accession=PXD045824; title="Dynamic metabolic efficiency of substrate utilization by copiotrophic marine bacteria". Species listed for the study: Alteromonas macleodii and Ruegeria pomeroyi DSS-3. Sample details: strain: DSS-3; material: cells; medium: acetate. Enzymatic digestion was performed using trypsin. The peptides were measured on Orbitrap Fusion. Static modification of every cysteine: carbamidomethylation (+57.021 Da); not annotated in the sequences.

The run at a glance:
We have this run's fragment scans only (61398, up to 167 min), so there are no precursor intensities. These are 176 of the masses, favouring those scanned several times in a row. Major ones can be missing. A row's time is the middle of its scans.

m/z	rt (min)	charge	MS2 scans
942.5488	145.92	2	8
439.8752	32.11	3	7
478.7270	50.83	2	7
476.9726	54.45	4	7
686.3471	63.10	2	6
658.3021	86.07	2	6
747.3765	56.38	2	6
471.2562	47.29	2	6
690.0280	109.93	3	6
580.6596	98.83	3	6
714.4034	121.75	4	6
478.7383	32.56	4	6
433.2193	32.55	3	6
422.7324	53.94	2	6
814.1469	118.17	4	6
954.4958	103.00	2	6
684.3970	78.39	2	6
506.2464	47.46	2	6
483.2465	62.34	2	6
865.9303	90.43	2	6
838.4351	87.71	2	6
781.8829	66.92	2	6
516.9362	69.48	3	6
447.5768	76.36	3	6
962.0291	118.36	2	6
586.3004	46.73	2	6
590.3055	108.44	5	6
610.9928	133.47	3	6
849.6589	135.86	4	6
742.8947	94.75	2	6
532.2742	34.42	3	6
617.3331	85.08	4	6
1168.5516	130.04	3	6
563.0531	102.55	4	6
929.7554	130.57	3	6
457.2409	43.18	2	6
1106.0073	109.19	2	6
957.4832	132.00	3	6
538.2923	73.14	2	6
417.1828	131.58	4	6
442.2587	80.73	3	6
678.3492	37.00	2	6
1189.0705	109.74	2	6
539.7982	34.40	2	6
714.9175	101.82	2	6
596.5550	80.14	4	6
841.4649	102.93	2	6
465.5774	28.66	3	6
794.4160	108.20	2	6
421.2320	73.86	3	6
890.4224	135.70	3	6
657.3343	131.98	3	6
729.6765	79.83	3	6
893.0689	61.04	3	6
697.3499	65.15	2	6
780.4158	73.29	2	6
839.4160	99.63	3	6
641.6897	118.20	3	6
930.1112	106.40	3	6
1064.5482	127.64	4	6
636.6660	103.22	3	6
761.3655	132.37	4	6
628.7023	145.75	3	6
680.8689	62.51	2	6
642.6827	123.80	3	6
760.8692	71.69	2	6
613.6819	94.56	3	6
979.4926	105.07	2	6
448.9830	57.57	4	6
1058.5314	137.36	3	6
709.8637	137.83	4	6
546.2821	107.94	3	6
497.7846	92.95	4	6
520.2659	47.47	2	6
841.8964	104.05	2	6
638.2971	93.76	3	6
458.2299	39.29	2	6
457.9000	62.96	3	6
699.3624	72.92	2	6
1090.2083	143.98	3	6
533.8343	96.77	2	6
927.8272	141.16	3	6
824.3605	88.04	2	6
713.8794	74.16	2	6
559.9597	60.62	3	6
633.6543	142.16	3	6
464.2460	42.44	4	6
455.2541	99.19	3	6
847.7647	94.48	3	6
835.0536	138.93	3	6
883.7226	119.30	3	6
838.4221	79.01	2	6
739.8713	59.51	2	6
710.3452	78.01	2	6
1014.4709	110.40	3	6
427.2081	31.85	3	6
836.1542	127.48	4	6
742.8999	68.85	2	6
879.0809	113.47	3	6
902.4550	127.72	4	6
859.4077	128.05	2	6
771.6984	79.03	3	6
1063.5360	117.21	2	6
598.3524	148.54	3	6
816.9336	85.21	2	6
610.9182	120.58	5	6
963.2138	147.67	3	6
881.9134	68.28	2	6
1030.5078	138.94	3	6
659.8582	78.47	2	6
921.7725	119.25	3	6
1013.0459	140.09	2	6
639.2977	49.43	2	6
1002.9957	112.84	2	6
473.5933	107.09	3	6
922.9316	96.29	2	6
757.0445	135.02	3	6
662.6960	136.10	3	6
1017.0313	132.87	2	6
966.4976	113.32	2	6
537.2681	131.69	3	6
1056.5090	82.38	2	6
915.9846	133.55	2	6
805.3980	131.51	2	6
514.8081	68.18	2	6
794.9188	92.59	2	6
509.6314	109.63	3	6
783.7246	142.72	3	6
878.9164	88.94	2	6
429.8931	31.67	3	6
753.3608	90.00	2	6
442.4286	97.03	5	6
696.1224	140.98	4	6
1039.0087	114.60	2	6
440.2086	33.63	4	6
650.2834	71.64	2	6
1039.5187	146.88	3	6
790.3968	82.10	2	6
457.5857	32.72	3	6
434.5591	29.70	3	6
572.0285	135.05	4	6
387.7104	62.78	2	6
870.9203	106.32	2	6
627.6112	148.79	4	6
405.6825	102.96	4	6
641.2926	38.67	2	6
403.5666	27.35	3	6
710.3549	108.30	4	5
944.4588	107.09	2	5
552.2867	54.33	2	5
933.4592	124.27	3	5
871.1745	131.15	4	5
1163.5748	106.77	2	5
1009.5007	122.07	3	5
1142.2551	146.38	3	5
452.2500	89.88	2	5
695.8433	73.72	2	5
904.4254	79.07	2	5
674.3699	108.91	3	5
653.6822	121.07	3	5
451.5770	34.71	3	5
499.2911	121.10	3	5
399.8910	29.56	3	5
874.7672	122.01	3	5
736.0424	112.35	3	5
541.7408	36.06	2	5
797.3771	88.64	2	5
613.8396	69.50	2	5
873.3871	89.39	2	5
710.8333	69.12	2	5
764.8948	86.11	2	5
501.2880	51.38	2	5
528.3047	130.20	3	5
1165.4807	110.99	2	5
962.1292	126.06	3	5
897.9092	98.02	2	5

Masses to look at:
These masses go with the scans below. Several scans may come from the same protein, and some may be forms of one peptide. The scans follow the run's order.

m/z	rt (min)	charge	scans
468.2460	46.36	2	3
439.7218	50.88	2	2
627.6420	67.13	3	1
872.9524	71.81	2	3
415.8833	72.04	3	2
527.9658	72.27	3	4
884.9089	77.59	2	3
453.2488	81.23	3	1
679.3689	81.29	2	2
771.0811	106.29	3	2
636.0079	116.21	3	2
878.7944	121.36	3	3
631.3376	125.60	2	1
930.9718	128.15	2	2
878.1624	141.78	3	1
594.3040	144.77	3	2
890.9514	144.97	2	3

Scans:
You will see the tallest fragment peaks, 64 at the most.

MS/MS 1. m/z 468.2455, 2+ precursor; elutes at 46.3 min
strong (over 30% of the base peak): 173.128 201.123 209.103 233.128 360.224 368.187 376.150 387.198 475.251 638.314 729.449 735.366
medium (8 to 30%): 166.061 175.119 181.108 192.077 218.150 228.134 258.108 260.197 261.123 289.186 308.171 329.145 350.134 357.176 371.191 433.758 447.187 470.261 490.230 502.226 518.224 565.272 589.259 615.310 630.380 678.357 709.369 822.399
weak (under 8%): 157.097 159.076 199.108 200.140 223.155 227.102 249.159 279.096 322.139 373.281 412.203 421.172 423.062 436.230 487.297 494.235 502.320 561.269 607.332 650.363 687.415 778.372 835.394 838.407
Best hit: ISPYDAAAK
How sure: 99%
Protein: Peptide chain release factor 2 (prfB, Q5LQA8)
Ion assignments: 173.13 a(2); 200.14 y(2)-H2O; 201.12 b(2); 218.15 y(2); 258.11 int(DAA); 289.19 y(3); 329.15 int(DAAA); 350.13 int(YDA); 360.22 y(4); 368.19 y(7)++; 376.15 int(PYD); 421.17 int(YDAA); 447.19 int(PYDA); 475.25 y(5); 518.22 int(PYDAA); 589.26 int(PYDAAA); 638.31 y(6); 735.37 y(7); 822.40 y(8)
Probable second peptide in the scan: TGYIDPDR/2 at m/z 468.72, with 159.08 b(2); 175.12 y(1); 322.14 b(3); 387.20 y(3); 502.23 y(4); 615.31 y(5); 778.37 y(6); 835.39 y(7)

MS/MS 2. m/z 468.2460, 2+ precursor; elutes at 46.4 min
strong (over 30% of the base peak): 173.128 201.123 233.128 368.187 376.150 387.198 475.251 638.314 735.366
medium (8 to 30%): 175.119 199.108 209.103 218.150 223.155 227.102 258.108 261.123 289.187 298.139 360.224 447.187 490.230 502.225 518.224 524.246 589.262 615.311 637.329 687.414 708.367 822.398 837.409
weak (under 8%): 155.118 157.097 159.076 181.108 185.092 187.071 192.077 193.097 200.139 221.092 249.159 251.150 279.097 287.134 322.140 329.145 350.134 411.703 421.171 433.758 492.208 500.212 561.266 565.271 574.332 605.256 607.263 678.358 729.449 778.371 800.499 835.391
Same precursor as scan 1 and at about the same time. Recurring here: that scan's y(2), y(3), y(4), y(5), y(6), y(7), y(7)++ and y(8).
Best hit: ISPYDAAAK
How sure: 99%
Protein: Peptide chain release factor 2 (prfB, Q5LQA8)
Ion assignments: 157.10 int(SP-CO); 173.13 a(2); 185.09 int(SP); 187.07 int(DA); 200.14 y(2)-H2O; 201.12 b(2); 218.15 y(2); 233.13 int(PY-CO); 258.11 int(DAA); 261.12 int(PY); 279.10 int(YD); 289.19 y(3); 329.15 int(DAAA); 350.13 int(YDA); 360.22 y(4); 368.19 y(7)++; 376.15 int(PYD); 411.70 y(8)++; 421.17 int(YDAA); 447.19 int(PYDA); 475.25 y(5); 518.22 int(PYDAA); 589.26 int(PYDAAA); 638.31 y(6); 735.37 y(7); 822.40 y(8)
Probable second peptide in the scan: TGYIDPDR/2 at m/z 468.72, with 159.08 b(2); 175.12 y(1); 322.14 b(3); 387.20 y(3); 502.23 y(4); 615.31 y(5); 778.37 y(6); 835.39 y(7)

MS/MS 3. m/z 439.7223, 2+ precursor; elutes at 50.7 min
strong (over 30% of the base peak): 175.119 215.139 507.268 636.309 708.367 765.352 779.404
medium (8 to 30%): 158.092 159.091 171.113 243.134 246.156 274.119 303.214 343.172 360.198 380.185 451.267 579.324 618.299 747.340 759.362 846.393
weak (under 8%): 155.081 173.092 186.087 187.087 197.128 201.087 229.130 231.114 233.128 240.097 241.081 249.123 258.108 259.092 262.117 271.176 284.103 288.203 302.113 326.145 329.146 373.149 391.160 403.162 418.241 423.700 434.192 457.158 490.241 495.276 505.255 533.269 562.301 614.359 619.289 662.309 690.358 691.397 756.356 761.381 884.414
Best hit: LEEFNAR
How sure: 99%
Protein: Peptide chain release factor 2 (prfB, Q5LQA8)
Ion assignments: 158.09 y(1)-NH3; 175.12 y(1); 186.09 int(NA); 215.14 a(2); 229.13 y(2)-NH3; 241.08 int(EE-H2O); 243.13 b(2); 246.16 y(2); 259.09 int(EE); 262.12 int(FN); 343.17 y(3)-NH3; 360.20 y(3); 373.15 int(EFN-H2O); 391.16 int(EFN); 490.24 y(4)-NH3; 507.27 y(4); 618.30 y(5)-H2O; 619.29 y(5)-NH3; 636.31 y(5); 747.34 y(6)-H2O; 765.35 y(6)
Probable second peptide in the scan: VAEQYLR/2 at m/z 439.74, with 171.11 b(2); 288.20 y(2); 451.27 y(3); 579.32 y(4); 708.37 y(5); 779.40 y(6)

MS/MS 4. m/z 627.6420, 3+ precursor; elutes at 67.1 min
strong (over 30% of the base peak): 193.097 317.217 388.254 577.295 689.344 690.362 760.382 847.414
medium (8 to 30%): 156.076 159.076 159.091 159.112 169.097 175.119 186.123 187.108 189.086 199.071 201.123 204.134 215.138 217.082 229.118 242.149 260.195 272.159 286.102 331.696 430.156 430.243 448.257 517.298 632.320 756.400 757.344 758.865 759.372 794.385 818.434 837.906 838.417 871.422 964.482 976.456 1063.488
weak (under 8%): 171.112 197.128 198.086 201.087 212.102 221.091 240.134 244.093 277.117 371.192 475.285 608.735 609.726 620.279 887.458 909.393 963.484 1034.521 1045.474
Best hit: GYKVELQSESAGDEAGIK
How sure: 90%
Protein: Peptide chain release factor 2 (prfB, Q5LQA8)
Ion assignments: 159.08 int(SA); 159.11 y(3)++; 171.11 int(GI); 189.09 int(SE-CO); 193.10 a(2); 199.07 int(SE-H2O); 201.09 int(EA); 201.12 int(VE-CO); 217.08 int(SE); 221.09 b(2); 229.12 int(VE); 242.15 int(LQ); 244.09 int(AGD); 260.20 y(2); 317.22 y(3); 371.19 int(ELQ); 388.25 y(4); 430.24 b(4)-H2O; 448.26 b(4); 517.30 y(5); 577.30 b(5); 632.32 y(6); 689.34 y(7); 760.38 y(8); 818.43 b(7); 847.41 y(9); 887.46 b(8)-H2O; 976.46 y(10); 1034.52 b(9); 1045.47 y(11)-H2O; 1063.49 y(11)

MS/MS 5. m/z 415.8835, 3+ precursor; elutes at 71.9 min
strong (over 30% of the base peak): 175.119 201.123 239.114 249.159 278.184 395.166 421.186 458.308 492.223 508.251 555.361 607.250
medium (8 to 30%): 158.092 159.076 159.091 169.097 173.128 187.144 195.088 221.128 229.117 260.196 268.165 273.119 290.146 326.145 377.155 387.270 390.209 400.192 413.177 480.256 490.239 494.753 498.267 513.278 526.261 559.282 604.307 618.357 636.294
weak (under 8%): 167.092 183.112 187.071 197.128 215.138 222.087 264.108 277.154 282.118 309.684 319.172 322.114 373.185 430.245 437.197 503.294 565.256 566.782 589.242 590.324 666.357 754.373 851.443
Best hit: ISGHNAYGWLK
How sure: 90%
Protein: Peptide chain release factor 2 (prfB, Q5LQA8)
Ion assignments: 159.09 imm. W; 173.13 a(2); 183.11 b(2)-H2O; 201.12 b(2); 260.20 y(2); 492.22 b(5)-NH3; 494.75 y(8)++; 503.29 y(4); 566.78 y(10)++; 666.36 y(5); 851.44 y(7)
Probable second peptide in the scan: THSSILDAMDR/3 at m/z 415.87, with 175.12 y(1); 239.11 b(2); 290.15 y(2); 326.15 b(3); 413.18 b(4); 421.19 y(3); 526.26 b(5); 607.25 y(5); 754.37 b(7)

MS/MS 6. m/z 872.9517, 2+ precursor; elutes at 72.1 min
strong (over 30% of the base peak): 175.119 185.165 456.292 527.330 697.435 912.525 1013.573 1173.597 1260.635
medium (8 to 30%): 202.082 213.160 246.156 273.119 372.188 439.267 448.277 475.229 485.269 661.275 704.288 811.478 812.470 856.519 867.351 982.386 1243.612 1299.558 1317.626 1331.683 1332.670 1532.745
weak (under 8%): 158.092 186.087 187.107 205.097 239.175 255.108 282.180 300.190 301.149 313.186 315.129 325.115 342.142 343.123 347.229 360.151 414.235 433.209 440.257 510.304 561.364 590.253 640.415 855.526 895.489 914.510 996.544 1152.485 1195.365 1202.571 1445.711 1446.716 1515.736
Best hit: IVSNASCTTNGLAPLAR
How sure: 99%
Protein: Glyceraldehyde-3-phosphate dehydrogenase, type I (gap-2, Q5LV27)
Ion assignments: 158.09 y(1)-NH3; 175.12 y(1); 185.17 a(2); 186.09 int(NA); 187.11 int(VS); 202.08 int(SN); 213.16 b(2); 246.16 y(2); 255.11 int(SNA-H2O); 273.12 int(SNA); 282.18 b(3)-H2O; 300.19 b(3); 301.15 int(VSN); 360.15 int(SNAS); 372.19 int(VSNA); 414.24 b(4); 439.27 y(4)-NH3; 456.29 y(4); 485.27 b(5); 510.30 y(5)-NH3; 527.33 y(5); 640.42 y(6); 697.44 y(7); 811.48 y(8); 912.53 y(9); 996.54 y(10)-NH3; 1013.57 y(10); 1173.60 y(11); 1243.61 y(12)-NH3; 1260.64 y(12); 1331.68 y(13); 1445.71 y(14); 1446.72 y(14) 13C; 1532.75 y(15)

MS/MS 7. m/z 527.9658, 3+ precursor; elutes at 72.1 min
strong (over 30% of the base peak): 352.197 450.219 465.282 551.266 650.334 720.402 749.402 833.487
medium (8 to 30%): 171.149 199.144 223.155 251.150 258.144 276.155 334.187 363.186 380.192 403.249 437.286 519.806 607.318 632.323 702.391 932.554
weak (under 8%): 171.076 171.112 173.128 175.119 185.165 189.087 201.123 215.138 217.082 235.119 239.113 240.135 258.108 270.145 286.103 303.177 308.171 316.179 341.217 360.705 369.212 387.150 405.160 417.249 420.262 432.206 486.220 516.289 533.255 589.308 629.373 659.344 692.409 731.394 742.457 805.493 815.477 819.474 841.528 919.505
Best hit: ITHIPTGIVVTSSEK
How sure: 99%
Protein: Peptide chain release factor 2 (prfB, Q5LQA8)
Ion assignments: 171.08 int(TS-H2O); 171.11 int(GI); 171.15 int(VV-CO); 173.13 int(VT-CO); 189.09 int(TS); 199.14 int(VV); 201.12 int(VT); 215.14 b(2); 217.08 int(SE); 223.16 int(HI-CO); 239.11 int(TH); 251.15 int(HI); 258.14 y(2)-H2O; 276.16 y(2); 334.19 b(3)-H2O; 352.20 b(3); 360.71 b(7)++; 363.19 y(3); 369.21 int(IPTG); 405.16 int(TSSE); 417.25 b(8)++; 432.21 y(4)-H2O; 437.29 a(4); 450.22 y(4); 465.28 b(4); 533.26 y(5)-H2O; 551.27 y(5); 632.32 y(6)-H2O; 650.33 y(6); 692.41 a(7); 702.39 b(7)-H2O; 720.40 b(7); 731.39 y(7)-H2O; 749.40 y(7); 805.49 a(8); 815.48 b(8)-H2O; 833.49 b(8); 919.51 y(9); 932.55 b(9)

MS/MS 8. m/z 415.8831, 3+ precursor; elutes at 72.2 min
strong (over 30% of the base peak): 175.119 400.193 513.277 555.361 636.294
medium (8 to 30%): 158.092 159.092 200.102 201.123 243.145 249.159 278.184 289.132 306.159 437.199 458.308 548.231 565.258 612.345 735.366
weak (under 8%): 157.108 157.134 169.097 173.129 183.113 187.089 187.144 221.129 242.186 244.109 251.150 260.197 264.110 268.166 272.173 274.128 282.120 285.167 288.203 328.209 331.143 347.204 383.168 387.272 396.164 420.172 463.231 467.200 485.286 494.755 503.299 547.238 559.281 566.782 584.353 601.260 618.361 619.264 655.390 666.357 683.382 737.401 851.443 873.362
Same precursor as scan 5 and at about the same time. The peaks in common include scan 5's b(2), y(2), y(4), y(5), y(7), y(8)++ and y(10)++.
Best hit: ISGHNAYGWLK
How sure: 90%
Protein: Peptide chain release factor 2 (prfB, Q5LQA8)
Ion assignments: 159.09 imm. W; 173.13 a(2); 183.11 b(2)-H2O; 201.12 b(2); 242.19 y(2)-H2O; 260.20 y(2); 485.29 y(4)-H2O; 494.76 y(8)++; 503.30 y(4); 566.78 y(10)++; 666.36 y(5); 737.40 y(6); 851.44 y(7)
Probable second peptide in the scan: RQDIVAQMMR/3 at m/z 416.55, with 175.12 y(1); 285.17 b(2); 306.16 y(2); 400.19 b(3); 437.20 y(3); 513.28 b(4); 565.26 y(4); 612.35 b(5); 636.29 y(5); 683.38 b(6); 735.37 y(6)

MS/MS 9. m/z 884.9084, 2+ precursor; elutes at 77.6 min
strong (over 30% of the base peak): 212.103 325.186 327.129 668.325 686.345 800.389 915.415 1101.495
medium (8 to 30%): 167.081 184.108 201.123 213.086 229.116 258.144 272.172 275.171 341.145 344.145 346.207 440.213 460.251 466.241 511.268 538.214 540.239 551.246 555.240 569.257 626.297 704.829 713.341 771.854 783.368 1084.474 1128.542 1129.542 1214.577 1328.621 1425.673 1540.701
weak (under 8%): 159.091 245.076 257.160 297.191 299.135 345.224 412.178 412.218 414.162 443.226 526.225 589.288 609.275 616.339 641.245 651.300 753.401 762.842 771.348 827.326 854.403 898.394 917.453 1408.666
Best hit: VEDPNLWDNPENAQK
How sure: 99%
Protein: Peptide chain release factor 2 (prfB, Q5LQA8)
Ion assignments: 159.09 imm. W; 184.11 int(PN-CO); 201.12 a(2); 212.10 int(PN); 213.09 int(DP); 229.12 b(2); 245.08 int(ED); 257.16 y(2)-H2O; 258.14 y(2)-NH3; 275.17 y(2); 325.19 int(PNL); 327.13 int(DPN); 341.15 int(NPE); 344.15 b(3); 346.21 y(3); 440.21 int(DPNL); 443.23 y(4)-NH3; 460.25 y(4); 511.27 int(PNLW); 538.21 b(5)-NH3; 540.24 int(PENAQ); 551.25 y(9)++; 555.24 b(5); 589.29 y(5); 651.30 b(6)-NH3; 668.33 b(6); 686.35 y(6); 704.83 y(12)-NH3++; 713.34 y(12)++; 783.37 y(7)-NH3; 800.39 y(7); 854.40 b(7); 898.39 y(8)-NH3; 915.42 y(8); 1084.47 y(9)-NH3; 1101.50 y(9); 1214.58 y(10); 1328.62 y(11); 1425.67 y(12); 1540.70 y(13)

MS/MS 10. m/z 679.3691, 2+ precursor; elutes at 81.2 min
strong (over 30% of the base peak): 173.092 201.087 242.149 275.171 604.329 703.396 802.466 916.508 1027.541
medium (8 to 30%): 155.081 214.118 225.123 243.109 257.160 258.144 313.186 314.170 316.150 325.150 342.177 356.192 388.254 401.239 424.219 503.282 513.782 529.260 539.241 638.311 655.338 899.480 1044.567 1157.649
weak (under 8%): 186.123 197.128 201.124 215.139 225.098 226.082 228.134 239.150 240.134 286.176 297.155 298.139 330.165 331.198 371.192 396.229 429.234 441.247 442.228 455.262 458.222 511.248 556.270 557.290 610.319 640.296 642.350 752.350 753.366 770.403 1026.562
Best hit: AEIQNVVTDIQK
How sure: 99%
Protein: Peptide chain release factor 2 (prfB, Q5LQA8)
Ion assignments: 173.09 a(2); 186.12 int(NV-CO); 201.09 b(2); 201.12 int(VT); 214.12 int(NV); 242.15 int(IQ); 243.11 int(QN); 257.16 y(2)-H2O; 258.14 y(2)-NH3; 275.17 y(2); 286.18 a(3); 298.14 int(VTD-H2O); 313.19 int(NVV); 314.17 b(3); 316.15 int(VTD); 330.17 int(TDI); 342.18 int(QNV); 356.19 int(IQN); 371.19 int(EIQ); 388.25 y(3); 424.22 b(4)-H2O; 429.23 int(VTDI); 441.25 int(QNVV); 442.23 b(4); 455.26 int(IQNV); 458.22 int(TDIQ); 503.28 y(4); 513.78 y(9)-H2O++; 539.24 b(5)-NH3; 556.27 b(5); 604.33 y(5); 638.31 b(6)-NH3; 655.34 b(6); 703.40 y(6); 802.47 y(7); 899.48 y(8)-NH3; 916.51 y(8); 1026.56 y(9)-H2O; 1027.54 y(9)-NH3; 1044.57 y(9); 1157.65 y(10)

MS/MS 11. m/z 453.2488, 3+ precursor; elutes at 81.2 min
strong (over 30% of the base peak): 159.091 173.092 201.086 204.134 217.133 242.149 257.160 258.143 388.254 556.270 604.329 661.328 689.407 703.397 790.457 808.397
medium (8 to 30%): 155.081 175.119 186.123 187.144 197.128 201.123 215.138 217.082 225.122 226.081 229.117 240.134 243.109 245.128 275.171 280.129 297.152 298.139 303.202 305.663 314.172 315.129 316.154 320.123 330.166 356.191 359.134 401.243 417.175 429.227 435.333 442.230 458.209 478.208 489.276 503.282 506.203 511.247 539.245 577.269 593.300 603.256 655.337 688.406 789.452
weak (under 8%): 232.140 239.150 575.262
The same neutral mass as scan 10, at another charge and at about the same time. Shared peaks include scan 10's b(4), b(5), b(6), y(2), y(3), y(4), y(5) and y(6).
Best hit: AEIQNVVTDIQK
How sure: 99%
Protein: Peptide chain release factor 2 (prfB, Q5LQA8)
Ion assignments: 173.09 a(2); 201.09 b(2); 257.16 y(2)-H2O; 258.14 y(2)-NH3; 275.17 y(2); 314.17 b(3); 330.17 int(TDI); 356.19 int(IQN); 388.25 y(3); 442.23 b(4); 503.28 y(4); 539.25 b(5)-NH3; 556.27 b(5); 604.33 y(5); 655.34 b(6); 703.40 y(6)

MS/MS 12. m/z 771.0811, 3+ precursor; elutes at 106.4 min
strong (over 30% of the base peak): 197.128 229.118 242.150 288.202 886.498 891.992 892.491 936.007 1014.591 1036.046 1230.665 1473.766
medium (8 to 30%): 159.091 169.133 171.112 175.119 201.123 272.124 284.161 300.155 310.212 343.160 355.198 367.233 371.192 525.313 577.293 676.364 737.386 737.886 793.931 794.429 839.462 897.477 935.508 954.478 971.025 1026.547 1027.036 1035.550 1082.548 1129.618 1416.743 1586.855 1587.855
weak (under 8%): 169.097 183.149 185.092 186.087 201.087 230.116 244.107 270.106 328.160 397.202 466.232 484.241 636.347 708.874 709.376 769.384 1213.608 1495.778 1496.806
Best hit: AAVEASPVLGWTDKPLVSSDLR
How sure: 99%
Protein: Glyceraldehyde-3-phosphate dehydrogenase, type I (gap-2, Q5LV27)
Ion assignments: 159.09 imm. W; 169.13 int(PV-CO); 171.11 int(AV); 175.12 y(1); 185.09 int(SP); 197.13 int(PV); 201.09 int(EA); 201.12 int(VE-CO); 229.12 int(VE); 242.15 b(3); 244.11 int(GW); 284.16 int(SPV); 288.20 y(2); 300.16 int(AVE); 310.21 int(PVL); 355.20 int(ASPV); 367.23 int(PVLG); 371.19 b(4); 577.29 y(5); 676.36 y(6); 708.87 y(12)++; 709.38 y(12)++ 13C; 737.39 y(13)++; 737.89 y(13)++ 13C; 793.93 y(14)++; 794.43 y(14)++ 13C; 886.50 y(8); 891.99 y(16)++; 892.49 y(16)++ 13C; 935.51 y(17)++; 936.01 y(17)++ 13C; 971.03 y(18)++; 1014.59 y(9); 1026.55 y(19)-H2O++; 1027.04 y(19)-NH3++; 1035.55 y(19)++; 1036.05 y(19)++ 13C; 1129.62 y(10); 1230.67 y(11); 1416.74 y(12); 1473.77 y(13); 1586.86 y(14); 1587.86 y(14) 13C

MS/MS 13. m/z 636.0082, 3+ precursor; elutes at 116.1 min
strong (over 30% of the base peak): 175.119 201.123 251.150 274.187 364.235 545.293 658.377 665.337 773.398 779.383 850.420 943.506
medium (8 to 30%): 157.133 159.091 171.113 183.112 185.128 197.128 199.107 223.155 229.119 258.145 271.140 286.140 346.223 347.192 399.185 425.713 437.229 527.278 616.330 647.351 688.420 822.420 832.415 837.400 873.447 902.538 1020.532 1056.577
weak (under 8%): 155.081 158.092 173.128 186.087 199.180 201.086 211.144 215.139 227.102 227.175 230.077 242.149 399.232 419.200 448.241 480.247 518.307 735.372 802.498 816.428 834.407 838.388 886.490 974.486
Best hit: HLIWDNALGLDLPTAEK
How sure: 99%
Protein: Succinate dehydrogenase cytochrome b556 subunit (sdhC, Q5LXF0)
Ion assignments: 157.13 int(AL-CO); 158.09 int(NA-CO); 159.09 imm. W; 171.11 int(LG); 185.13 int(AL); 186.09 int(NA); 199.11 int(PT); 199.18 int(LI-CO); 201.09 int(AE); 201.12 int(LD-CO); 211.14 int(LP); 223.16 a(2); 227.18 int(LI); 229.12 int(LD); 230.08 int(DN); 242.15 int(ALG); 251.15 b(2); 258.15 y(2)-H2O; 286.14 int(GLD); 346.22 b(3)-H2O; 347.19 y(3); 364.24 b(3); 399.19 int(PTAE); 425.71 b(7)++; 448.24 y(4); 527.28 y(5)-H2O; 545.29 y(5); 658.38 y(6); 665.34 b(5); 773.40 y(7); 779.38 b(6); 822.42 a(7); 832.42 b(7)-H2O; 850.42 b(7); 886.49 y(8); 943.51 y(9); 1020.53 b(9)

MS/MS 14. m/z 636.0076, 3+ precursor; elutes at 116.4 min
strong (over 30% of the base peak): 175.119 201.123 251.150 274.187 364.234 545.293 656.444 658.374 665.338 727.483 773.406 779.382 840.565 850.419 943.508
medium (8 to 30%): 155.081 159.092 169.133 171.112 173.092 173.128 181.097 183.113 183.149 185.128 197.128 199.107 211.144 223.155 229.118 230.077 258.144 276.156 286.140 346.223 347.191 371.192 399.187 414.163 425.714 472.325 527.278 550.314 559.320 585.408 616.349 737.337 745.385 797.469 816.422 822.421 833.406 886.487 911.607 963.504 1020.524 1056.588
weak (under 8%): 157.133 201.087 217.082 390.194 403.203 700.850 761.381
Same precursor as scan 13 and at about the same time. Shared peaks include that scan's b(7)++, b(9), y(3), y(5), y(6), y(7), y(8) and y(9).
Best hit: HLIWDNALGLDLPTAEK
How sure: 99%
Protein: Succinate dehydrogenase cytochrome b556 subunit (sdhC, Q5LXF0)
Ion assignments: 155.08 int(TA-H2O); 157.13 int(AL-CO); 159.09 imm. W; 171.11 int(LG); 173.09 int(TA); 181.10 int(PT-H2O); 183.15 int(LP-CO); 185.13 int(AL); 199.11 int(PT); 201.09 int(AE); 201.12 int(LD-CO); 211.14 int(LP); 223.16 a(2); 229.12 int(LD); 230.08 int(DN); 251.15 b(2); 258.14 y(2)-H2O; 276.16 y(2); 286.14 int(GLD); 346.22 b(3)-H2O; 347.19 y(3); 364.23 b(3); 390.19 b(6)++; 399.19 int(PTAE); 425.71 b(7)++; 527.28 y(5)-H2O; 545.29 y(5); 550.31 b(4); 658.37 y(6); 665.34 b(5); 773.41 y(7); 779.38 b(6); 822.42 a(7); 850.42 b(7); 886.49 y(8); 943.51 y(9); 963.50 b(8); 1020.52 b(9); 1056.59 y(10)

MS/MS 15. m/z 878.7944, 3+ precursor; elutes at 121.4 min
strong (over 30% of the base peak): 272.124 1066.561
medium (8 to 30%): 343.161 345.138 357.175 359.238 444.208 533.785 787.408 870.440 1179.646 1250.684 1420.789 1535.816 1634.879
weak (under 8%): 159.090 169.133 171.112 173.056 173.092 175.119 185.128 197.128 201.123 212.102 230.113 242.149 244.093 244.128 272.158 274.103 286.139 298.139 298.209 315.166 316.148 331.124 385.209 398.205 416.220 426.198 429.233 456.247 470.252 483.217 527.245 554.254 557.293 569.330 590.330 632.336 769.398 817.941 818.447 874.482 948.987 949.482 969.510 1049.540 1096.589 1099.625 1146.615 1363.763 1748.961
Best hit: GDVATGADSLIVDGLAIPVTHSADLAR
How sure: 99%
Protein: Glyceraldehyde-3-phosphate dehydrogenase, type I (gap-2, Q5LV27)
Ion assignments: 169.13 int(PV-CO); 171.11 int(VA); 173.06 b(2); 173.09 int(AT); 175.12 y(1); 185.13 int(LA); 197.13 int(PV); 201.12 int(SL); 212.10 int(ATG-H2O); 230.11 int(ATG); 242.15 int(GLA); 244.09 int(GAD); 244.13 a(3); 272.12 b(3); 272.16 int(VAT); 274.10 int(ADS); 286.14 int(DVA); 298.14 int(DSL-H2O); 315.17 a(4); 316.15 int(DSL); 331.12 int(GADS); 343.16 b(4); 345.14 int(TGAD); 357.18 int(DGLA); 359.24 y(3); 385.21 int(IVDG); 426.20 b(5)-H2O; 429.23 int(DSLI); 444.21 b(5); 483.22 b(6)-H2O; 533.79 y(10)++; 554.25 b(7)-H2O; 590.33 y(11)++; 632.34 y(6); 769.40 y(7); 817.94 y(16)++; 818.45 y(16)++ 13C; 870.44 y(8); 874.48 y(17)++; 969.51 y(9); 1049.54 y(10)-NH3; 1066.56 y(10); 1146.62 y(23)++; 1179.65 y(11); 1250.68 y(12); 1363.76 y(13); 1420.79 y(14); 1535.82 y(15); 1634.88 y(16)

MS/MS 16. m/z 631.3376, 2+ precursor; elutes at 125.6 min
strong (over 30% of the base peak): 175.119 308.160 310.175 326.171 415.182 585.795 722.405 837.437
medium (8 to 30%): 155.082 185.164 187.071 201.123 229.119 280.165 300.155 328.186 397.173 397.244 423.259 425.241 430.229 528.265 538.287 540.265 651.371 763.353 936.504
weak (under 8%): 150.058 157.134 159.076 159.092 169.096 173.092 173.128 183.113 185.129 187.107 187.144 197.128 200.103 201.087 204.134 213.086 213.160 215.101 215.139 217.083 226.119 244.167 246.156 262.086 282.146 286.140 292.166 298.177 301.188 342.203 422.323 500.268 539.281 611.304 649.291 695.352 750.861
Best hit: (-17.03)-QTLVDALDIYK
How sure: 99%
Protein: Peptide chain release factor 2 (prfB, Q5LQA8)
Ion assignments: 157.13 int(AL-CO); 159.08 int(DA-CO); 185.13 int(AL); 185.16 int(LV-CO); 187.07 int(DA); 187.11 int(VD-CO); 187.14 int(TL-CO); 197.13 int(TL-H2O); 201.12 int(LD-CO); 213.09 b(2); 213.16 int(LV); 215.10 int(VD); 215.14 int(TL); 229.12 int(LD); 286.14 int(VDA); 292.17 y(2)-H2O; 298.18 a(3); 300.16 int(DAL); 308.16 b(3)-H2O; 310.18 y(2); 326.17 b(3); 328.19 int(LVD); 342.20 int(LDI); 397.24 a(4); 415.18 int(DALD); 423.26 y(3); 425.24 b(4); 538.29 y(4); 540.27 b(5); 611.30 b(6); 651.37 y(5); 722.41 y(6); 837.44 y(7); 936.50 y(8)

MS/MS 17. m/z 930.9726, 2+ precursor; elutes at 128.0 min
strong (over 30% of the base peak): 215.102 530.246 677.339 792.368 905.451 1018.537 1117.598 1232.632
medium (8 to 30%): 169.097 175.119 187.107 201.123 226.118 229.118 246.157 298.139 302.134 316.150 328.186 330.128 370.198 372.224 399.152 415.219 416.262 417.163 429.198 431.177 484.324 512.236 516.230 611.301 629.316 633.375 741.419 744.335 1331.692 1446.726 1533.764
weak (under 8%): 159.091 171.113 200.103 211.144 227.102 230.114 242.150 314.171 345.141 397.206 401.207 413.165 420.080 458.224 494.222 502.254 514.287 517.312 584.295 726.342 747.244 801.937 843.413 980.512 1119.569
Best hit: VDLSDVDVLLDCTGIAR
How sure: 99%
Protein: Glyceraldehyde-3-phosphate dehydrogenase, type I (gap-2, Q5LV27)
Ion assignments: 171.11 int(GI); 175.12 y(1); 187.11 a(2); 201.12 int(LS); 215.10 b(2); 229.12 int(DL); 242.15 int(GIA); 246.16 y(2); 298.14 int(DLS-H2O); 302.13 int(SDV); 314.17 int(VDV); 316.15 int(DLS); 328.19 b(3); 330.13 int(DVD); 397.21 b(4)-H2O; 415.22 b(4); 416.26 y(4); 417.16 int(SDVD); 429.20 int(DVDV); 431.18 int(DLSD); 502.25 a(5); 512.24 b(5)-H2O; 517.31 y(5); 530.25 b(5); 611.30 b(6)-H2O; 629.32 b(6); 677.34 y(6); 744.34 b(7); 792.37 y(7); 843.41 b(8); 905.45 y(8); 1018.54 y(9); 1117.60 y(10); 1232.63 y(11); 1331.69 y(12); 1446.73 y(13); 1533.76 y(14)

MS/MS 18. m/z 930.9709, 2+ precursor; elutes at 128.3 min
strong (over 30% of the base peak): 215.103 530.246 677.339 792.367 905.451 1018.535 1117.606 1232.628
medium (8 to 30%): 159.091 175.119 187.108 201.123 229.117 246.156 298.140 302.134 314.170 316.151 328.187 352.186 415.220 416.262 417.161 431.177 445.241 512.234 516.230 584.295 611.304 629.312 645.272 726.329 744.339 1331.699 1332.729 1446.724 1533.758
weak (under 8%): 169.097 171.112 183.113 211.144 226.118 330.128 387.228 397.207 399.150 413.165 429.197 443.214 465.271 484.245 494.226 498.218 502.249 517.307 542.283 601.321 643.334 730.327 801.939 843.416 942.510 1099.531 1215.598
The same precursor as scan 17 and at about the same time. Recurring here: scan 17's y(7), y(8), y(9), y(10), y(11), y(12), y(13) and y(14).
Best hit: VDLSDVDVLLDCTGIAR
How sure: 99%
Protein: Glyceraldehyde-3-phosphate dehydrogenase, type I (gap-2, Q5LV27)
Ion assignments: 171.11 int(GI); 175.12 y(1); 183.11 int(LS-H2O); 187.11 a(2); 201.12 int(LS); 215.10 b(2); 229.12 int(DL); 246.16 y(2); 298.14 int(DLS-H2O); 302.13 int(SDV); 314.17 int(VDV); 316.15 int(DLS); 328.19 b(3); 330.13 int(DVD); 397.21 b(4)-H2O; 415.22 b(4); 416.26 y(4); 417.16 int(SDVD); 429.20 int(DVDV); 431.18 int(DLSD); 502.25 a(5); 512.23 b(5)-H2O; 517.31 y(5); 530.25 b(5); 601.32 a(6); 611.30 b(6)-H2O; 629.31 b(6); 677.34 y(6); 726.33 b(7)-H2O; 744.34 b(7); 792.37 y(7); 843.42 b(8); 905.45 y(8); 1018.54 y(9); 1117.61 y(10); 1215.60 y(11)-NH3; 1232.63 y(11); 1331.70 y(12); 1446.72 y(13); 1533.76 y(14)

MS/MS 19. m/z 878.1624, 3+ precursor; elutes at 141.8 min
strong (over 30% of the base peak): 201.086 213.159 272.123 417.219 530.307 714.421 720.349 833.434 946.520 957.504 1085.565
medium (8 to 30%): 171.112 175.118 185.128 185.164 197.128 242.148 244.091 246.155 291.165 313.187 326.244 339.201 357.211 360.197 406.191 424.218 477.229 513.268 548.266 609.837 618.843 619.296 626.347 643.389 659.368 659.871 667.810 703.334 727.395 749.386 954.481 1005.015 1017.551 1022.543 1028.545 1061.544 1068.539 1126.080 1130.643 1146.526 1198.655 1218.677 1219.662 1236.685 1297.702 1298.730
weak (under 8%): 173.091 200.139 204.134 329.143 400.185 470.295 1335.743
Best hit: VLISGPSPAAEITVVLGANEALLGNAR
How sure: 99%
Protein: Glyceraldehyde-3-phosphate dehydrogenase, type I (gap-2, Q5LV27)
Ion assignments: 171.11 int(LG); 173.09 int(AE-CO); 175.12 y(1); 185.13 int(AL); 185.16 a(2); 201.09 int(AE); 213.16 b(2); 242.15 int(LGA); 244.09 int(NE); 246.16 y(2); 272.12 int(AAE); 326.24 b(3); 329.14 int(SGPS); 360.20 y(3); 417.22 y(4); 424.22 int(PSPAA); 470.30 b(5); 513.27 y(5)-NH3; 530.31 y(5); 643.39 y(6); 714.42 y(7); 957.50 y(9); 1022.54 b(11); 1028.55 y(10); 1068.54 y(11)-NH3; 1085.57 y(11); 1198.66 y(12); 1218.68 b(13)-H2O; 1236.69 b(13); 1297.70 y(13); 1335.74 b(14)

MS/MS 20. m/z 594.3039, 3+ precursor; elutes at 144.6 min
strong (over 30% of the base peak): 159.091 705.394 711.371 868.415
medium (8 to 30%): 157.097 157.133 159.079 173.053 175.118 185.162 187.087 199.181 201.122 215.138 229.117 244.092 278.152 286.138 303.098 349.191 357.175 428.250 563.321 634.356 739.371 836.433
Best hit: GVLDGALDGFMAATLAMK
How sure: 90%
Protein: Peptide chain release factor 2 (prfB, Q5LQA8)
Ion assignments: 157.10 b(2); 244.09 int(DGA); 278.15 y(2); 286.14 int(LDG); 349.19 y(3); 357.18 int(LDGA); 563.32 y(5); 634.36 y(6); 705.39 y(7); 836.43 y(8)

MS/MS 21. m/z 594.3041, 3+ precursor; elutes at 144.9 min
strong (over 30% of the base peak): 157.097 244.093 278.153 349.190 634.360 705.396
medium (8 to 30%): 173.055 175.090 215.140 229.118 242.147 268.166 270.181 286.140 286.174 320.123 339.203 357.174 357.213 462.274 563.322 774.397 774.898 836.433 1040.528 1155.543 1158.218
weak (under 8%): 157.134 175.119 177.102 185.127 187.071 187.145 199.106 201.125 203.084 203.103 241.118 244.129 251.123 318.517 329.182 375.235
Same precursor as scan 20 and at about the same time. Recurring here: that scan's b(2), y(2), y(3), y(5), y(6), y(7) and y(8).
Best hit: GVLDGALDGFMAATLAMK
How sure: 99%
Protein: Peptide chain release factor 2 (prfB, Q5LQA8)
Ion assignments: 157.10 b(2); 157.13 int(AL-CO); 173.06 int(DG); 175.09 int(MA-CO); 185.13 int(AL); 187.15 int(TL-CO); 201.13 int(LD-CO); 203.08 int(MA); 215.14 int(TL); 229.12 int(LD); 244.09 int(DGA); 244.13 int(AAT); 268.17 int(ATL-H2O); 270.18 b(3); 278.15 y(2); 286.14 int(LDG); 286.17 int(ATL); 320.12 int(DGF); 349.19 y(3); 357.17 int(LDGA); 357.21 int(AATL); 462.27 y(4); 563.32 y(5); 634.36 y(6); 705.40 y(7); 836.43 y(8); 1040.53 y(10); 1155.54 y(11)

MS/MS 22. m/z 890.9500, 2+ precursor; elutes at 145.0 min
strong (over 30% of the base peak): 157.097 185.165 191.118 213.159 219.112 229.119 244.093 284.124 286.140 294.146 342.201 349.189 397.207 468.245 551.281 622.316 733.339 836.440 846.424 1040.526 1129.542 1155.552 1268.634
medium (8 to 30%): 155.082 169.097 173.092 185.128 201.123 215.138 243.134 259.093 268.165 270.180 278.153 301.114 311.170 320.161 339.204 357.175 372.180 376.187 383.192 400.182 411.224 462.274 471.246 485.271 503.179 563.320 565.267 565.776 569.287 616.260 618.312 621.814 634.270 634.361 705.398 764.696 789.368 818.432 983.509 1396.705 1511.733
The same neutral mass as scan 20, at another charge and at about the same time. Recurring here: scan 20's b(2), y(2), y(3), y(5), y(6), y(7) and y(8).
Best hit: GVLDGALDGFMAATLAMK
How sure: 99%
Protein: Peptide chain release factor 2 (prfB, Q5LQA8)
Ion assignments: 157.10 b(2); 244.09 int(DGA); 270.18 b(3); 278.15 y(2); 286.14 int(LDG); 349.19 y(3); 357.18 int(LDGA); 462.27 y(4); 563.32 y(5); 634.36 y(6); 705.40 y(7); 818.43 y(8)-H2O; 836.44 y(8); 983.51 y(9); 1040.53 y(10); 1129.54 b(12)-H2O; 1155.55 y(11); 1268.63 y(12); 1396.71 y(14); 1511.73 y(15)

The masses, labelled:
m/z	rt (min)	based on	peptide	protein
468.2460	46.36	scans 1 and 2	ISPYDAAAK	prfB
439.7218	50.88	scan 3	LEEFNAR	prfB
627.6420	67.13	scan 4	GYKVELQSESAGDEAGIK	prfB
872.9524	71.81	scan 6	IVSNASCTTNGLAPLAR	gap-2
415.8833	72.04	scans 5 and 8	ISGHNAYGWLK	prfB
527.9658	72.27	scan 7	ITHIPTGIVVTSSEK	prfB
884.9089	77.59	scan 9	VEDPNLWDNPENAQK	prfB
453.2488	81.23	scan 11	AEIQNVVTDIQK	prfB
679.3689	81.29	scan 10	AEIQNVVTDIQK	prfB
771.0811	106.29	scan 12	AAVEASPVLGWTDKPLVSSDLR	gap-2
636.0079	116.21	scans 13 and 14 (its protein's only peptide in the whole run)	HLIWDNALGLDLPTAEK	sdhC (rests on one peptide)
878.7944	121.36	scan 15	GDVATGADSLIVDGLAIPVTHSADLAR	gap-2
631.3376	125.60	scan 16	(-17.03)-QTLVDALDIYK	prfB
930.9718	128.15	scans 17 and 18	VDLSDVDVLLDCTGIAR	gap-2
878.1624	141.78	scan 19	VLISGPSPAAEITVVLGANEALLGNAR	gap-2
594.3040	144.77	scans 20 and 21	GVLDGALDGFMAATLAMK	prfB
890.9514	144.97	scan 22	GVLDGALDGFMAATLAMK	prfB

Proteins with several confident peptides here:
- Scans 1, 2, 3, 4, 5, 7, 8, 9, 10, 11, 16, 20, 21 and 22: 9 peptides of Peptide chain release factor 2 (prfB, Q5LQA8). These scans cover residues 3-14, 32-53, 59-69, 158-175, 181-191, 202-210, 261-275 and 345-362 of its 375 residues.
- Scans 6, 12, 15, 17, 18 and 19: 5 peptides of Glyceraldehyde-3-phosphate dehydrogenase, type I (gap-2, Q5LV27). These scans cover residues 57-100, 116-159 and 260-281 of its 327 residues.